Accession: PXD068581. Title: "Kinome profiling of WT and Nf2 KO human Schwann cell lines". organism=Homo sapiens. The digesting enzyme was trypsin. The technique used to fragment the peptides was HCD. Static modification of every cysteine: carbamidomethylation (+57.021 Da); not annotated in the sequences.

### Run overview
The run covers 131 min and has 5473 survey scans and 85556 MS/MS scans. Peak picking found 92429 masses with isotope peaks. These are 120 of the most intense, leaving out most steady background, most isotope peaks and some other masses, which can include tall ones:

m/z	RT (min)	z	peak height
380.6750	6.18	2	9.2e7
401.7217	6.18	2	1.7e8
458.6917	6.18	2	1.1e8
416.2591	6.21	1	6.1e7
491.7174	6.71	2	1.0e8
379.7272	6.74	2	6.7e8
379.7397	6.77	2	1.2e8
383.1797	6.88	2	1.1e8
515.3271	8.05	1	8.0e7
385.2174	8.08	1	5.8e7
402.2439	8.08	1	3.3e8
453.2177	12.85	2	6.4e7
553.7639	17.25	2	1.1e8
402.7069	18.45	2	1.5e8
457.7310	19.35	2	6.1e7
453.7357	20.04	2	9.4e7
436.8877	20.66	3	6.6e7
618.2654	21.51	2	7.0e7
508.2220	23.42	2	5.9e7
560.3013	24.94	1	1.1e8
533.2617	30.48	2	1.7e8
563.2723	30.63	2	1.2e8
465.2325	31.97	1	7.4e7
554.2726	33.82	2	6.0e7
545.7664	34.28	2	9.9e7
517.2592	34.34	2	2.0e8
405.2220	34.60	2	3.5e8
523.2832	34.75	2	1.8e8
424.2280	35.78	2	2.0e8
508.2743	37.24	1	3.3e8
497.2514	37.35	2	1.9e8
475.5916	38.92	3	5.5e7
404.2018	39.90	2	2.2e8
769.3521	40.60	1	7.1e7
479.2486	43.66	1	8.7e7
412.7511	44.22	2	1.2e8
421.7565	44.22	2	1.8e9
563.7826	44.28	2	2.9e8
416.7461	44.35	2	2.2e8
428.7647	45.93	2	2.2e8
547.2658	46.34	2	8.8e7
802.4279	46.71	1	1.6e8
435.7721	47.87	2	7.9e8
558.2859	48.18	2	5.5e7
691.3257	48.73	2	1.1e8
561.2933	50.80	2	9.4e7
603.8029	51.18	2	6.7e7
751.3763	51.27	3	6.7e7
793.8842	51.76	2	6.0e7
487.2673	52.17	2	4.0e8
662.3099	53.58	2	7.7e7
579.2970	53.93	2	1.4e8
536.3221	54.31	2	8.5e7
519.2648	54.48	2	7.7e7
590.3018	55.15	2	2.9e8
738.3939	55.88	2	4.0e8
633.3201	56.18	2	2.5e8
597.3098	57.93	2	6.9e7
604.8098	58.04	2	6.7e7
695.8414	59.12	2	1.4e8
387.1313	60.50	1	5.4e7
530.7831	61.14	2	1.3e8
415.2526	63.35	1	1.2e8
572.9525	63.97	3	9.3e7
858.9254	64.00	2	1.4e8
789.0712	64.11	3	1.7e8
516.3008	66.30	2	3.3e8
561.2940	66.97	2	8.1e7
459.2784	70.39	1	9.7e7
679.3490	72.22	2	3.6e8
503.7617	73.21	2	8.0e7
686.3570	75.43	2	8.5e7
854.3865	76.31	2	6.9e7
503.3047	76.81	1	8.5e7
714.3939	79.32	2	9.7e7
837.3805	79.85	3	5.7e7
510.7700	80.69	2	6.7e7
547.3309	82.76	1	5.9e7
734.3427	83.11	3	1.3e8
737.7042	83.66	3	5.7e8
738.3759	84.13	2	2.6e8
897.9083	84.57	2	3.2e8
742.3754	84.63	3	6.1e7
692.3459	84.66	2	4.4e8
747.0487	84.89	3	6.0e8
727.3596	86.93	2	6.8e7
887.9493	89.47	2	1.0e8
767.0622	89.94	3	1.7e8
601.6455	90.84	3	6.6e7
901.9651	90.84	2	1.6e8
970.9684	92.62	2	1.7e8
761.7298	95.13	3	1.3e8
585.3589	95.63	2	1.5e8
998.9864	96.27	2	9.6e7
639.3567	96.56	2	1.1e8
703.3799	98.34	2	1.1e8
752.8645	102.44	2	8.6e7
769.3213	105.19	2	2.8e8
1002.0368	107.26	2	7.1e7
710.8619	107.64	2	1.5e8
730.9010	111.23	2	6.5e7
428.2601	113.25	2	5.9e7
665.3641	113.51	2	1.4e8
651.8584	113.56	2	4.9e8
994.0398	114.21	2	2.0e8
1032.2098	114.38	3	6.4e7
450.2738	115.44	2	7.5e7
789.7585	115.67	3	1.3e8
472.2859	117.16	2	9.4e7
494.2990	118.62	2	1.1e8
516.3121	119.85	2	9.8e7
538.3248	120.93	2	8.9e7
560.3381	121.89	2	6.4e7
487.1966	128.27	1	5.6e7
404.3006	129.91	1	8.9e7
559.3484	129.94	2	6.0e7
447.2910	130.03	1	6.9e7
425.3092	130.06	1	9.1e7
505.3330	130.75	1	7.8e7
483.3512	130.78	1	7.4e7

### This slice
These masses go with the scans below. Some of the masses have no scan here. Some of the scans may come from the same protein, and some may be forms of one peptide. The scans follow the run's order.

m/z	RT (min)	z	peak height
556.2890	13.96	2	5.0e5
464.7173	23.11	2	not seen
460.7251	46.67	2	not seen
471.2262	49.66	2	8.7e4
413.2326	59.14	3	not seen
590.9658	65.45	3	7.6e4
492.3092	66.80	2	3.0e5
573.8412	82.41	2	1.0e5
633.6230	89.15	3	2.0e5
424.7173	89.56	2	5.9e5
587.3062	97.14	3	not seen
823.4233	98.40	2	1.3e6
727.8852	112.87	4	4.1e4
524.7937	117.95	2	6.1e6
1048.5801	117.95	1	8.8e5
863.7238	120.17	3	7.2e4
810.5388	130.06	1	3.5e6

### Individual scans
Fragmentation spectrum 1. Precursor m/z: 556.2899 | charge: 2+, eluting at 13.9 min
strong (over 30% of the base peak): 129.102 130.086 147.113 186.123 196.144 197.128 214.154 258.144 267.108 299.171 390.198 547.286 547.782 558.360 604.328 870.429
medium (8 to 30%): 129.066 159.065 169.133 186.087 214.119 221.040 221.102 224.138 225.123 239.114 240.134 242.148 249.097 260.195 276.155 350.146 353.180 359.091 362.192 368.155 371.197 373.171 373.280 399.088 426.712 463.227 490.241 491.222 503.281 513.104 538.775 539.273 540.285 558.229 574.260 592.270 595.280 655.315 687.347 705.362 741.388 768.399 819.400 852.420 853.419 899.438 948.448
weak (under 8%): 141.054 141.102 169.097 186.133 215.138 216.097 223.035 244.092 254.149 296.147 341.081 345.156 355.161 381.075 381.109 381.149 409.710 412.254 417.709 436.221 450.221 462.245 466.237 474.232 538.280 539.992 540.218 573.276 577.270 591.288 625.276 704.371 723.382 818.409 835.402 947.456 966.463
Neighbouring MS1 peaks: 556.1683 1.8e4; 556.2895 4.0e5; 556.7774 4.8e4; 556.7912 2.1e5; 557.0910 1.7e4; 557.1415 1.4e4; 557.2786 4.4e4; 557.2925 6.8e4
Sequences that fit:
1. QIEHTLNEK (99%)
Peak assignments: 129.10 is y1-H2O, 130.09 is y1-NH3, 147.11 is y1, 197.13 is int TL-H2O, 214.15 is a2, 215.14 is int TL, 216.10 is int NE-CO, 221.10 is int HT-H2O, 224.14 is b2-H2O, 225.12 is b2-NH3, 239.11 is int HT, 242.15 is b2, 244.09 is int NE, 249.10 is int EH-H2O, 258.14 is y2-H2O, 267.11 is int EH, 276.16 is y2, 296.15 is b5-H2O++, 350.15 is int EHT-H2O, 353.18 is b3-H2O, 362.19 is y6-H2O++, 368.16 is int EHT, 373.17 is y3-NH3, 390.20 is y3, 409.71 is b7-H2O++, 426.71 is y7-H2O++, 466.24 is int HTLN, 474.23 is b8-H2O++, 490.24 is b4-H2O, 491.22 is b4-NH3, 503.28 is y4, 547.29 is p-H2O++, 547.78 is p-NH3++, 591.29 is b5-H2O, 592.27 is b5-NH3, 604.33 is y5, 704.37 is b6-H2O, 723.38 is y6-H2O, 741.39 is y6, 818.41 is b7-H2O, 819.40 is b7-NH3, 852.42 is y7-H2O, 870.43 is y7, 947.46 is b8-H2O, 948.45 is b8-NH3

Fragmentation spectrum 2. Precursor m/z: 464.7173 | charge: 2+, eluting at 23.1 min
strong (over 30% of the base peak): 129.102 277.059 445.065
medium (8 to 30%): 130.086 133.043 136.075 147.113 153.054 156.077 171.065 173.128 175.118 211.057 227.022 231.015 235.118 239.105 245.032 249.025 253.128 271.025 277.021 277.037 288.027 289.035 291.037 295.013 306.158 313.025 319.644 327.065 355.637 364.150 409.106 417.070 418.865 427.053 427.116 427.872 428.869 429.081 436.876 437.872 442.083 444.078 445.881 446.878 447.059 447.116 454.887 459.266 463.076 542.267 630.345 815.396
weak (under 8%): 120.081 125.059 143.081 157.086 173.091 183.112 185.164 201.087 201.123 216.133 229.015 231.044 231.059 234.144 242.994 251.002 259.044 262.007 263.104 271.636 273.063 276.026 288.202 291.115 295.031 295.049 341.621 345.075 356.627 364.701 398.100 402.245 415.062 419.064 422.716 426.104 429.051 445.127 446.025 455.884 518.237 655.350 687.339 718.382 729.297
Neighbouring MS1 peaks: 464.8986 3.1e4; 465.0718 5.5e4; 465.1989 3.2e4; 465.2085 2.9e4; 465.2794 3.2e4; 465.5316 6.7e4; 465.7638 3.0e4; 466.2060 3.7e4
Sequences that fit:
1. [+42.0106]-ACLHETR (90%)
Peak assignments: 133.04 is C(cam) immonium, 175.12 is y1, 271.64 is y4++, 542.27 is y4, 655.35 is y5

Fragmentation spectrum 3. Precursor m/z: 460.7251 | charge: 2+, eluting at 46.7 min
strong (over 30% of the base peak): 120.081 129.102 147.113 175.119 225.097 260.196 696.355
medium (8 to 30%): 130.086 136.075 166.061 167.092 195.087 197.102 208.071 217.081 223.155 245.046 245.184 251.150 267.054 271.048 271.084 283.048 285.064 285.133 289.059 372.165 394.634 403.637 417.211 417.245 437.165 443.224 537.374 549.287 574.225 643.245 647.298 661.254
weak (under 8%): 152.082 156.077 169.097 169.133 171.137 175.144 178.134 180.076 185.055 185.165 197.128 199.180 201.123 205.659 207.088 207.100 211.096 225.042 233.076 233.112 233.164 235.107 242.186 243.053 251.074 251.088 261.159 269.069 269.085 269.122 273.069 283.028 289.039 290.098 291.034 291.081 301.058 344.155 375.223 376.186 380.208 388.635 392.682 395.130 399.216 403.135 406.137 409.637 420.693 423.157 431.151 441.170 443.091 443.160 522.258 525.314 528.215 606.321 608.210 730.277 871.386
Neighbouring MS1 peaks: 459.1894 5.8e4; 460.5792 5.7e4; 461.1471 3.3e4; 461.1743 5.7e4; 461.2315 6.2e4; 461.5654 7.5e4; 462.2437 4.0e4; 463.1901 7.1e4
Sequences that fit:
1. SHFSSDLK (99%)
Peak assignments: 120.08 is F immonium, 129.10 is y1-H2O, 130.09 is y1-NH3, 147.11 is y1, 197.10 is a2, 207.09 is b2-H2O, 225.10 is b2, 242.19 is y2-H2O, 260.20 is y2, 290.10 is int SSD, 372.17 is b3, 375.22 is y3, 417.21 is y7++, 437.17 is int FSSD, 528.22 is b5-H2O, 549.29 is y5, 643.25 is b6-H2O, 661.25 is b6, 696.36 is y6

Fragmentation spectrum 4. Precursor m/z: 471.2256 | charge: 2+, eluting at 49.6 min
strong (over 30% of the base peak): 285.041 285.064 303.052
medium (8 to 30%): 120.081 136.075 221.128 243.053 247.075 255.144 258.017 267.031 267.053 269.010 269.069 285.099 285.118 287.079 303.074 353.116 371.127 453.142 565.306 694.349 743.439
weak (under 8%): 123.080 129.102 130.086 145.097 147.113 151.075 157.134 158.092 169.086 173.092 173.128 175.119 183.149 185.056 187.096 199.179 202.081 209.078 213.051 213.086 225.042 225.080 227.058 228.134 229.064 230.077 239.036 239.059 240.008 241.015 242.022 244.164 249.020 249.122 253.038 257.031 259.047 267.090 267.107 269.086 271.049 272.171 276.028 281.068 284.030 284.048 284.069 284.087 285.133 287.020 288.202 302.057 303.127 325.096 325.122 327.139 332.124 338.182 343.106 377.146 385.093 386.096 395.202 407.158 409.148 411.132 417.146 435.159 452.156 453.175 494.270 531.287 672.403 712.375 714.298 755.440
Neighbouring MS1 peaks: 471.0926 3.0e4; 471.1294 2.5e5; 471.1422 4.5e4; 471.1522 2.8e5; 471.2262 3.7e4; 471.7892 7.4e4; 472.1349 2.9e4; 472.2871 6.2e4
Sequences that fit: unidentified

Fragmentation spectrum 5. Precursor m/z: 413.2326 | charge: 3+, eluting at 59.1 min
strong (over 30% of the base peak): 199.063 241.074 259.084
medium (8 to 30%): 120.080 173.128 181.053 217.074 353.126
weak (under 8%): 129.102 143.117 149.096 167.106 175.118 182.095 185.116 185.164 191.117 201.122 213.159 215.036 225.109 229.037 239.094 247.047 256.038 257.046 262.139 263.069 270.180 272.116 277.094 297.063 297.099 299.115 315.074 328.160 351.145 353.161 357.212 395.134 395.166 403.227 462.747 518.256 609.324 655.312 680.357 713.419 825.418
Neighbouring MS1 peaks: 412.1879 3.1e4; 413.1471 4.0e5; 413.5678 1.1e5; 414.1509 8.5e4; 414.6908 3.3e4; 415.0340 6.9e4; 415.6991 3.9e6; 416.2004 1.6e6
Sequences that fit:
1. SLLVGIHDVER (85%)
Peak assignments: 173.13 is a2, 175.12 is y1, 201.12 is b2, 328.16 is y5++, 403.23 is y3, 462.75 is y8++, 518.26 is y4, 655.31 is y5, 825.42 is y7

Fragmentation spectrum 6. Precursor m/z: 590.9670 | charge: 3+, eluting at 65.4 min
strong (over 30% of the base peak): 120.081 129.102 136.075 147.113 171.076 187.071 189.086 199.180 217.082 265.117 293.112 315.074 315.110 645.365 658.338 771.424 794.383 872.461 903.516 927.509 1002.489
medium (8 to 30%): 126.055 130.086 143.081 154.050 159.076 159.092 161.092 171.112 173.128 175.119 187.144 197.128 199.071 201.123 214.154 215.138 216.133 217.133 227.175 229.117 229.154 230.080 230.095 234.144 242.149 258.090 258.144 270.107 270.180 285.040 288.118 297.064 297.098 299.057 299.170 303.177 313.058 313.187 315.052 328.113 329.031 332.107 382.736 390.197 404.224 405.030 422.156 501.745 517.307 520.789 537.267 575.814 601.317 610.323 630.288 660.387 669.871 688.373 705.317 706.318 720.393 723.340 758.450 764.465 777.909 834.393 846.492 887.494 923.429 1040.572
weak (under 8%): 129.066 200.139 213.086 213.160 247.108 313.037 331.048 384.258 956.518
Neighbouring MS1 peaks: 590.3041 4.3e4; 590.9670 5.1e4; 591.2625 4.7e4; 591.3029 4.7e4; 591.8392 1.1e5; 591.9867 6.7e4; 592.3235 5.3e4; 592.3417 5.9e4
Sequences that fit:
1. SEDTAVQHGLEGLSISK (99%)
Peak assignments: 129.10 is y1-H2O, 130.09 is y1-NH3, 147.11 is y1, 189.09 is a2, 199.07 is b2-H2O, 216.13 is y2-H2O, 217.08 is b2, 234.14 is y2, 332.11 is b3, 520.79 is y10++, 575.81 is y11-H2O++, 669.87 is y13++, 720.39 is y14++, 777.91 is y15++, 846.49 is y8, 903.52 is y9, 1040.57 is y10
Probable co-eluting peptide: AALGVLGPEVEK [z=2] - 143.08 is b2, 313.19 is b4, 601.32 is y5, 658.34 is y6, 771.42 is y7, 927.51 is y9

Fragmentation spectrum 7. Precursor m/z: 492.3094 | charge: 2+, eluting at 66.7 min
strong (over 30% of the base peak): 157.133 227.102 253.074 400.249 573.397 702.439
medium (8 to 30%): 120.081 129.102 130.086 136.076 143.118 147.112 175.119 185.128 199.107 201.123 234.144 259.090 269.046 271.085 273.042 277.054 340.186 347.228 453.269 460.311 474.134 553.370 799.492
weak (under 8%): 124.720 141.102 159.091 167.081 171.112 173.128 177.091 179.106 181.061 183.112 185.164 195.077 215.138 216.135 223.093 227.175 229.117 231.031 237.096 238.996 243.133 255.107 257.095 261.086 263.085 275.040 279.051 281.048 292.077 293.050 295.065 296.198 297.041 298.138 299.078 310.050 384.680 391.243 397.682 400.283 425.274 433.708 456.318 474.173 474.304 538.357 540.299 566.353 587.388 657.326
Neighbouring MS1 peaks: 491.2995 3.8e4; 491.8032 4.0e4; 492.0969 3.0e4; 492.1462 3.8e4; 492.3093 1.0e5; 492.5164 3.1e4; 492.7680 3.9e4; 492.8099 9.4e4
Sequences that fit:
1. LAPEIILSK (99%)
Peak assignments: 129.10 is y1-H2O, 130.09 is y1-NH3, 147.11 is y1, 157.13 is a2, 173.13 is int LS-CO, 183.11 is int LS-H2O, 185.13 is b2, 199.11 is int PE-CO, 201.12 is int LS, 215.14 is int EI-CO, 216.14 is y2-H2O, 227.10 is int PE, 227.18 is int II, 234.14 is y2, 243.13 is int EI, 298.14 is int APE, 340.19 is int PEI, 347.23 is y3, 391.24 is y7-H2O++, 400.25 is y7++, 453.27 is int PEII, 460.31 is y4, 566.35 is int PEIIL, 573.40 is y5, 702.44 is y6, 799.49 is y7

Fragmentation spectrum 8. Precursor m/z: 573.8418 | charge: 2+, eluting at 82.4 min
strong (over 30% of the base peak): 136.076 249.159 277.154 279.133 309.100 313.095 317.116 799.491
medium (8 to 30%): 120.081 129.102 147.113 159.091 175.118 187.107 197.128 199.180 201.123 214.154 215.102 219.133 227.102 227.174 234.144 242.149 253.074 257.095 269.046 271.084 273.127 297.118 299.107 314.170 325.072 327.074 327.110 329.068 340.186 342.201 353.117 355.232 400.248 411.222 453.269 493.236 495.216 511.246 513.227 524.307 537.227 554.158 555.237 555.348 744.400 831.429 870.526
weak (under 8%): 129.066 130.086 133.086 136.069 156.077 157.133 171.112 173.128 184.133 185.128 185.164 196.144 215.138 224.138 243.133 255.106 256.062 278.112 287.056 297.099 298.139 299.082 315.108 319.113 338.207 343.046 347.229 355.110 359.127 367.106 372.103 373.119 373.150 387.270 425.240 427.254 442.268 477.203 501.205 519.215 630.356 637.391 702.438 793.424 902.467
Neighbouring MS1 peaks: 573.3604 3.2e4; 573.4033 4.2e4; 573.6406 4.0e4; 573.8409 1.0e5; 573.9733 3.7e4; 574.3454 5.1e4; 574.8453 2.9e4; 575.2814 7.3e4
Against scan 7, the neutral mass is about 163.06 Da heavier. Recurring here: that scan's y1, y2, y3, y6, y7 and y7++.
Sequences that fit:
1. YLAPEIILSK (80%)
Peak assignments: 129.10 is y1-H2O, 130.09 is y1-NH3, 136.08 is Y immonium, 147.11 is y1, 234.14 is y2, 249.16 is a2, 277.15 is b2, 298.14 is int APE, 340.19 is int PEI, 347.23 is y3, 400.25 is y7++, 411.22 is int LAPE, 427.25 is y8-NH3++, 453.27 is int PEII, 702.44 is y6, 799.49 is y7, 870.53 is y8

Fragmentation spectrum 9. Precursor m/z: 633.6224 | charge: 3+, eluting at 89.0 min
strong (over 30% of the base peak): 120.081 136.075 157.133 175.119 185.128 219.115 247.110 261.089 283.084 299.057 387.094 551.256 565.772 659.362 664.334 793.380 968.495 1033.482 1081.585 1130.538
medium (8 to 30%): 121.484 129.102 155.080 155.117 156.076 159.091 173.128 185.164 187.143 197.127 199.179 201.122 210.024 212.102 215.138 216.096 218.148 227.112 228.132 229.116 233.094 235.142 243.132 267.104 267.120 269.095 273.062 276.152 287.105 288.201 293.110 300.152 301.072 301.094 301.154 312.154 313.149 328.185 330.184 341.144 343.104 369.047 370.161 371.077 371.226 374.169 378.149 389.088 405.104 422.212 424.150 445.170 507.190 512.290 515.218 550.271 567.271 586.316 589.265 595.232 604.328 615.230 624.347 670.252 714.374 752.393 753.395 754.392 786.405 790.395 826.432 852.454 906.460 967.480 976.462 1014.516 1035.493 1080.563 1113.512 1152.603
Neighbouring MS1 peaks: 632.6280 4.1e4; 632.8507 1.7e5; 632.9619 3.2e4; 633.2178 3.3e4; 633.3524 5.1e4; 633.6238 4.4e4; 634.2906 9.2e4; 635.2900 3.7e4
Sequences that fit:
1. M[+15.9949]VMEYVPGGEMFSHLR (95%)
Peak assignments: 120.08 is F immonium, 136.08 is Y immonium, 175.12 is y1, 212.10 is int PGG, 219.12 is a2, 247.11 is b2, 288.20 is y2, 330.18 is y5++, 341.14 is int PGGE, 378.15 is b3, 424.15 is int MEY, 507.19 is b4, 512.29 is y4, 565.77 is y10++, 659.36 is y5, 670.25 is b5, 790.40 is y6, 976.46 is y8, 1033.48 is y9, 1113.51 is y10-NH3, 1130.54 is y10

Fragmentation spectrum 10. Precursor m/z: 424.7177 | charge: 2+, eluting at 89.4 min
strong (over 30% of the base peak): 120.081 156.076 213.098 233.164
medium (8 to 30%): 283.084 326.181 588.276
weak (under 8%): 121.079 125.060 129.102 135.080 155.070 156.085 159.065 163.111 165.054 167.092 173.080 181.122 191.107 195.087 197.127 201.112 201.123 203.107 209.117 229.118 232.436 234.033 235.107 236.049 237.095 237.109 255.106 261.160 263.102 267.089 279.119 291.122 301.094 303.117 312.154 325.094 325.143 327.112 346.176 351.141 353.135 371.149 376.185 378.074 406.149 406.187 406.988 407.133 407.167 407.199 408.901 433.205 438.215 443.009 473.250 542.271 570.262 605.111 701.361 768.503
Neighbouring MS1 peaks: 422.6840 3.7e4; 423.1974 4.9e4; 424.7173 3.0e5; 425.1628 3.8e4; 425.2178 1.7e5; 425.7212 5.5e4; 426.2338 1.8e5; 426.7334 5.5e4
Sequences that fit:
1. FLDFIGH (99%)
Peak assignments: 120.08 is F immonium, 156.08 is y1, 195.09 is y2-H2O, 201.12 is int LD-CO, 213.10 is y2, 229.12 is int LD, 233.16 is a2, 235.11 is int DF-CO, 261.16 is b2, 263.10 is int DF, 326.18 is y3, 376.19 is b3, 433.21 is int DFIG, 473.25 is y4, 570.26 is y5-H2O, 588.28 is y5, 701.36 is y6

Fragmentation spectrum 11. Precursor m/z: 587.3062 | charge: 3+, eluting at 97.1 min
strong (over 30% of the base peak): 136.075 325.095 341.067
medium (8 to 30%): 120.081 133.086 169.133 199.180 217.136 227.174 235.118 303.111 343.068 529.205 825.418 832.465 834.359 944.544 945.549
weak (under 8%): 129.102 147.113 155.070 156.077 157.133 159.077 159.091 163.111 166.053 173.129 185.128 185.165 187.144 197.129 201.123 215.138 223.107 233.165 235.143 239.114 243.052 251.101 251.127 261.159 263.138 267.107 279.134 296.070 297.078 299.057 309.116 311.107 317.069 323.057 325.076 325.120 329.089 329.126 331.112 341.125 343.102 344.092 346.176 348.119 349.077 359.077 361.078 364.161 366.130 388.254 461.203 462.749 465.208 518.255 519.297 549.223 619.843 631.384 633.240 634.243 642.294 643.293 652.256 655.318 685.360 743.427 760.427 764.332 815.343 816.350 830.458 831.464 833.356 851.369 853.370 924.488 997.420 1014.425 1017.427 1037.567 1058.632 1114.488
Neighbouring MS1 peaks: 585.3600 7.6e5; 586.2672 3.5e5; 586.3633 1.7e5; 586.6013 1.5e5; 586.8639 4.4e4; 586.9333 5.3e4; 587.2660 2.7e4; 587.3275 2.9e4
Compared with scan 5, the neutral mass is about 522.22 Da heavier. Shared peaks include that scan's y4, y5, y7 and y8++.
Sequences that fit:
1. LMDYSLLVGIHDVER (90%)
Peak assignments: 136.08 is Y immonium, 217.14 is a2, 462.75 is y8++, 518.26 is y4, 519.30 is y9++, 655.32 is y5, 825.42 is y7, 924.49 is y8, 1037.57 is y9

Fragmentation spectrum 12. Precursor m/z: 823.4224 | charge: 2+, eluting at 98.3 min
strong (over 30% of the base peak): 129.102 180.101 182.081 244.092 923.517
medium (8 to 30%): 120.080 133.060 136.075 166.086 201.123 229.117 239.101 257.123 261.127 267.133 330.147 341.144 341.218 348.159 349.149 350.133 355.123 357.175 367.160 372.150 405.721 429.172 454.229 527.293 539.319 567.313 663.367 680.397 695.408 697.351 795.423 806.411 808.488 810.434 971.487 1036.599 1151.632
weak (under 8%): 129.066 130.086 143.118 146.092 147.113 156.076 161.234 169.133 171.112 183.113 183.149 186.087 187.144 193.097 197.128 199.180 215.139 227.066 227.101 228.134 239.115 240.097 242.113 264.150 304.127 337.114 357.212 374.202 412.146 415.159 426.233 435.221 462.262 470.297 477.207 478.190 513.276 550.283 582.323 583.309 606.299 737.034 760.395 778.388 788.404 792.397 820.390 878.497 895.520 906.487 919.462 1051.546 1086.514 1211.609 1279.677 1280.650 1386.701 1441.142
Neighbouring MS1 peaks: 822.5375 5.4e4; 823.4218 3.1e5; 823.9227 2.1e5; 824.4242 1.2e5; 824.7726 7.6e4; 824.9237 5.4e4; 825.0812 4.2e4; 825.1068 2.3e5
Sequences that fit:
1. DLKPENLLIDQQGY (99%)
Peak assignments: 136.08 is Y immonium, 182.08 is y1, 201.12 is a2, 229.12 is b2, 239.10 is y2, 341.14 is int PEN, 341.22 is int NLL, 349.15 is y3-H2O, 350.13 is y3-NH3, 357.18 is int ENL, 357.21 is b3, 367.16 is y3, 372.15 is int DQQ, 405.72 is b7++, 429.17 is int DQQG, 454.23 is int PENL, 462.26 is b8++, 477.21 is y4-H2O, 478.19 is y4-NH3, 567.31 is b10-H2O++, 583.31 is b5, 680.40 is int PENLLI, 697.35 is b6, 810.43 is b7, 895.52 is a8, 906.49 is b8-NH3, 923.52 is b8, 1036.60 is b9, 1151.63 is b10, 1279.68 is b11

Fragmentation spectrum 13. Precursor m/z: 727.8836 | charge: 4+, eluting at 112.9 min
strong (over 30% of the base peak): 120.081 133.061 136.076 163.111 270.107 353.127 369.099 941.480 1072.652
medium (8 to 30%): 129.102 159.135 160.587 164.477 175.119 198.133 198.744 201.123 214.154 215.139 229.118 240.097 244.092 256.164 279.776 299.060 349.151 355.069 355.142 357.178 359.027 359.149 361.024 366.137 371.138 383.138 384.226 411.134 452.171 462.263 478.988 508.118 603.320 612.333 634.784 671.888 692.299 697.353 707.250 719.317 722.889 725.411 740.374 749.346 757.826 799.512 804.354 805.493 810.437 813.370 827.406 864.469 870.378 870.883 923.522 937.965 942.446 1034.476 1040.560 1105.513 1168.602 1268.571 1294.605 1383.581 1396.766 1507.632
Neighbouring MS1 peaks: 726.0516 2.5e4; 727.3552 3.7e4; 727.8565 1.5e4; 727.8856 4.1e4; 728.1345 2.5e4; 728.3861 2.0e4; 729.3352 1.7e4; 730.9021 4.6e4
Compared with scan 12, the neutral mass is about 1262.68 Da heavier. The peaks in common include that scan's b2, b6, b7, b8 and b8++.
Sequences that fit:
1. DLKPENLLIDQQGYIQVTDFGFAKR (75%)
2. DLKPENLLIDQQGYLQVTDFGFAKR (15%)
Leucine and isoleucine cannot be told apart here.
Peak assignments for the first candidate: 120.08 is F immonium, 136.08 is Y immonium, 175.12 is y1, 201.12 is a2, 229.12 is b2, 349.15 is int QGY, 357.18 is int ENL, 462.26 is b8++, 697.35 is b6, 722.89 is y12++, 725.41 is y6, 810.44 is b7, 923.52 is b8, 941.48 is y8, 1040.56 is y9, 1168.60 is y10

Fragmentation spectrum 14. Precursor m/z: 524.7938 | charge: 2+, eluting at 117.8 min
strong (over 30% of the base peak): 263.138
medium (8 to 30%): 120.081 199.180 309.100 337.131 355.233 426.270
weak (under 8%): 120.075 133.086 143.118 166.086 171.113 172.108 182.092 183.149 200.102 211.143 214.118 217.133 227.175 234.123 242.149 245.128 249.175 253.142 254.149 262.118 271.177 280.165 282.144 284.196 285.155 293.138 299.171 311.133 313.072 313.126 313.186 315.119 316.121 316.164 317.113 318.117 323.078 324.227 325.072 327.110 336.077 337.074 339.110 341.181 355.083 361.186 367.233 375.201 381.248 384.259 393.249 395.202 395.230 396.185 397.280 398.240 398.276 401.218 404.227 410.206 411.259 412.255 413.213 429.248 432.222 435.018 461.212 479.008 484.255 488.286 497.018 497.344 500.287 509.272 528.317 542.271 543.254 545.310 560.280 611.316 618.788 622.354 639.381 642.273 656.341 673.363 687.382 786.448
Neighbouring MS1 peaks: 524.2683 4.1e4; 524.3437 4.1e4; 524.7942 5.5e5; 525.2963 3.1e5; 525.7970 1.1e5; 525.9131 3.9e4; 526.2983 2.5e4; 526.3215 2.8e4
Sequences that fit:
1. ILQAVNFPF (99%)
Peak assignments: 120.08 is F immonium, 143.12 is int AV-CO, 166.09 is y1, 171.11 is int AV, 172.11 is int QA-CO, 199.18 is a2, 200.10 is int QA, 214.12 is int VN, 227.18 is b2, 234.12 is int NF-CO, 242.15 is int LQ, 245.13 is y2-H2O, 262.12 is int NF, 263.14 is y2, 285.16 is int AVN, 299.17 is int QAV, 313.19 is int LQA, 355.23 is b3, 361.19 is int VNF, 398.28 is a4, 410.21 is y3, 412.26 is int LQAV, 413.21 is int QAVN, 426.27 is b4, 432.22 is int AVNF, 622.35 is b6-NH3, 639.38 is b6, 786.45 is b7

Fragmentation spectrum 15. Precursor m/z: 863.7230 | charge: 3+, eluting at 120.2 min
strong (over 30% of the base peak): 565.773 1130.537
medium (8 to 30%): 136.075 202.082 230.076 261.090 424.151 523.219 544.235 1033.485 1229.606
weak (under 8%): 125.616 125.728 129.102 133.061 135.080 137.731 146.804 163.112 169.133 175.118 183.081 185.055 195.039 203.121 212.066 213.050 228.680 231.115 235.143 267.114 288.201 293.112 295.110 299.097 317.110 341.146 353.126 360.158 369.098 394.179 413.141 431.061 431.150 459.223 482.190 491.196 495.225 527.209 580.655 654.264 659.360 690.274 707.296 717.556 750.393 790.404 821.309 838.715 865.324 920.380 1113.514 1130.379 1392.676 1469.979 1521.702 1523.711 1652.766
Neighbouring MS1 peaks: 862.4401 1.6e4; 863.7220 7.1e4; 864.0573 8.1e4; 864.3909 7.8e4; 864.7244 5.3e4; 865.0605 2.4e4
Against scan 9, the neutral mass is about 690.30 Da heavier. Shared peaks include that scan's y1, y2, y5, y6, y9, y10 and y10++.
Sequences that fit:
1. DNSNLYMVMEYVPGGEMFSHLR (99%)
Peak assignments: 136.08 is Y immonium, 175.12 is y1, 202.08 is a2, 203.12 is int MV-CO, 212.07 is b2-H2O, 213.05 is b2-NH3, 230.08 is b2, 231.12 is int MV, 261.09 is int ME, 267.11 is int YM-CO, 288.20 is y2, 293.11 is int EY, 295.11 is int YM, 299.10 is b3-H2O, 317.11 is b3, 341.15 is int PGGE, 360.16 is int VME, 394.18 is int YMV, 413.14 is b4-H2O, 424.15 is int MEY, 431.15 is b4, 491.20 is int MVME, 523.22 is int VMEY, 527.21 is b5-NH3, 544.24 is b5, 565.77 is y10++, 659.36 is y5, 690.27 is b6-NH3, 707.30 is b6, 790.40 is y6, 821.31 is b7-NH3, 920.38 is b8-NH3, 1033.49 is y9, 1113.51 is y10-NH3, 1130.54 is y10, 1229.61 is y11, 1392.68 is y12, 1521.70 is y13

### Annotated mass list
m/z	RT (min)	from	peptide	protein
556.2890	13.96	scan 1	QIEHTLNEK	PRKACA (or a close relative)
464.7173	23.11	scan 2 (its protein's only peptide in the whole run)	[+42.0106]-ACLHETR	MAP3K12 (rests on one peptide)
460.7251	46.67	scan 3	SHFSSDLK	PRKACA (or a close relative)
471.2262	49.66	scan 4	unknown	-
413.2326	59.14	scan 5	SLLVGIHDVER	PIP4K2A
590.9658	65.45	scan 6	SEDTAVQHGLEGLSISK	IFIT3
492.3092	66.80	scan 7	LAPEIILSK	PRKACA (or a close relative)
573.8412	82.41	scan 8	YLAPEIILSK (uncertain)	PRKACA (or a close relative), if the peptide is right
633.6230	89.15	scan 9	M[+15.9949]VMEYVPGGEMFSHLR	PRKACA (or a close relative)
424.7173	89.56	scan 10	FLDFIGH	PIP4K2A
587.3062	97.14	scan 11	LMDYSLLVGIHDVER	PIP4K2A
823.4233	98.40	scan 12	DLKPENLLIDQQGY	PRKACA (or a close relative)
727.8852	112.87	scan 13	DLKPENLLIDQQGYIQVTDFGFAKR (I or L uncertain)	PRKACA (or a close relative)
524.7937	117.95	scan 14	ILQAVNFPF	PRKACA (or a close relative)
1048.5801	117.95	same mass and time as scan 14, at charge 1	ILQAVNFPF	PRKACA (or a close relative)
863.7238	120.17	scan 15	DNSNLYMVMEYVPGGEMFSHLR	PRKACA (or a close relative)
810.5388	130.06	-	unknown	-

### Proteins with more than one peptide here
- Scans 1, 3, 7, 9, 12, 13, 14 and 15: 8 peptides of cAMP-dependent protein kinase catalytic subunit alpha (PRKACA, P17612). These scans cover residues 85-93, 95-103, 113-134, 167-191, 206-214 and 260-267 of its 351 residues. Each could also come from a close relative. Scan 8 may belong here too.
- Scans 5, 10 and 11: 3 peptides of Phosphatidylinositol 5-phosphate 4-kinase type-2 alpha (PIP4K2A, P48426). These scans cover residues 271-285 and 397-403 of its 406 residues.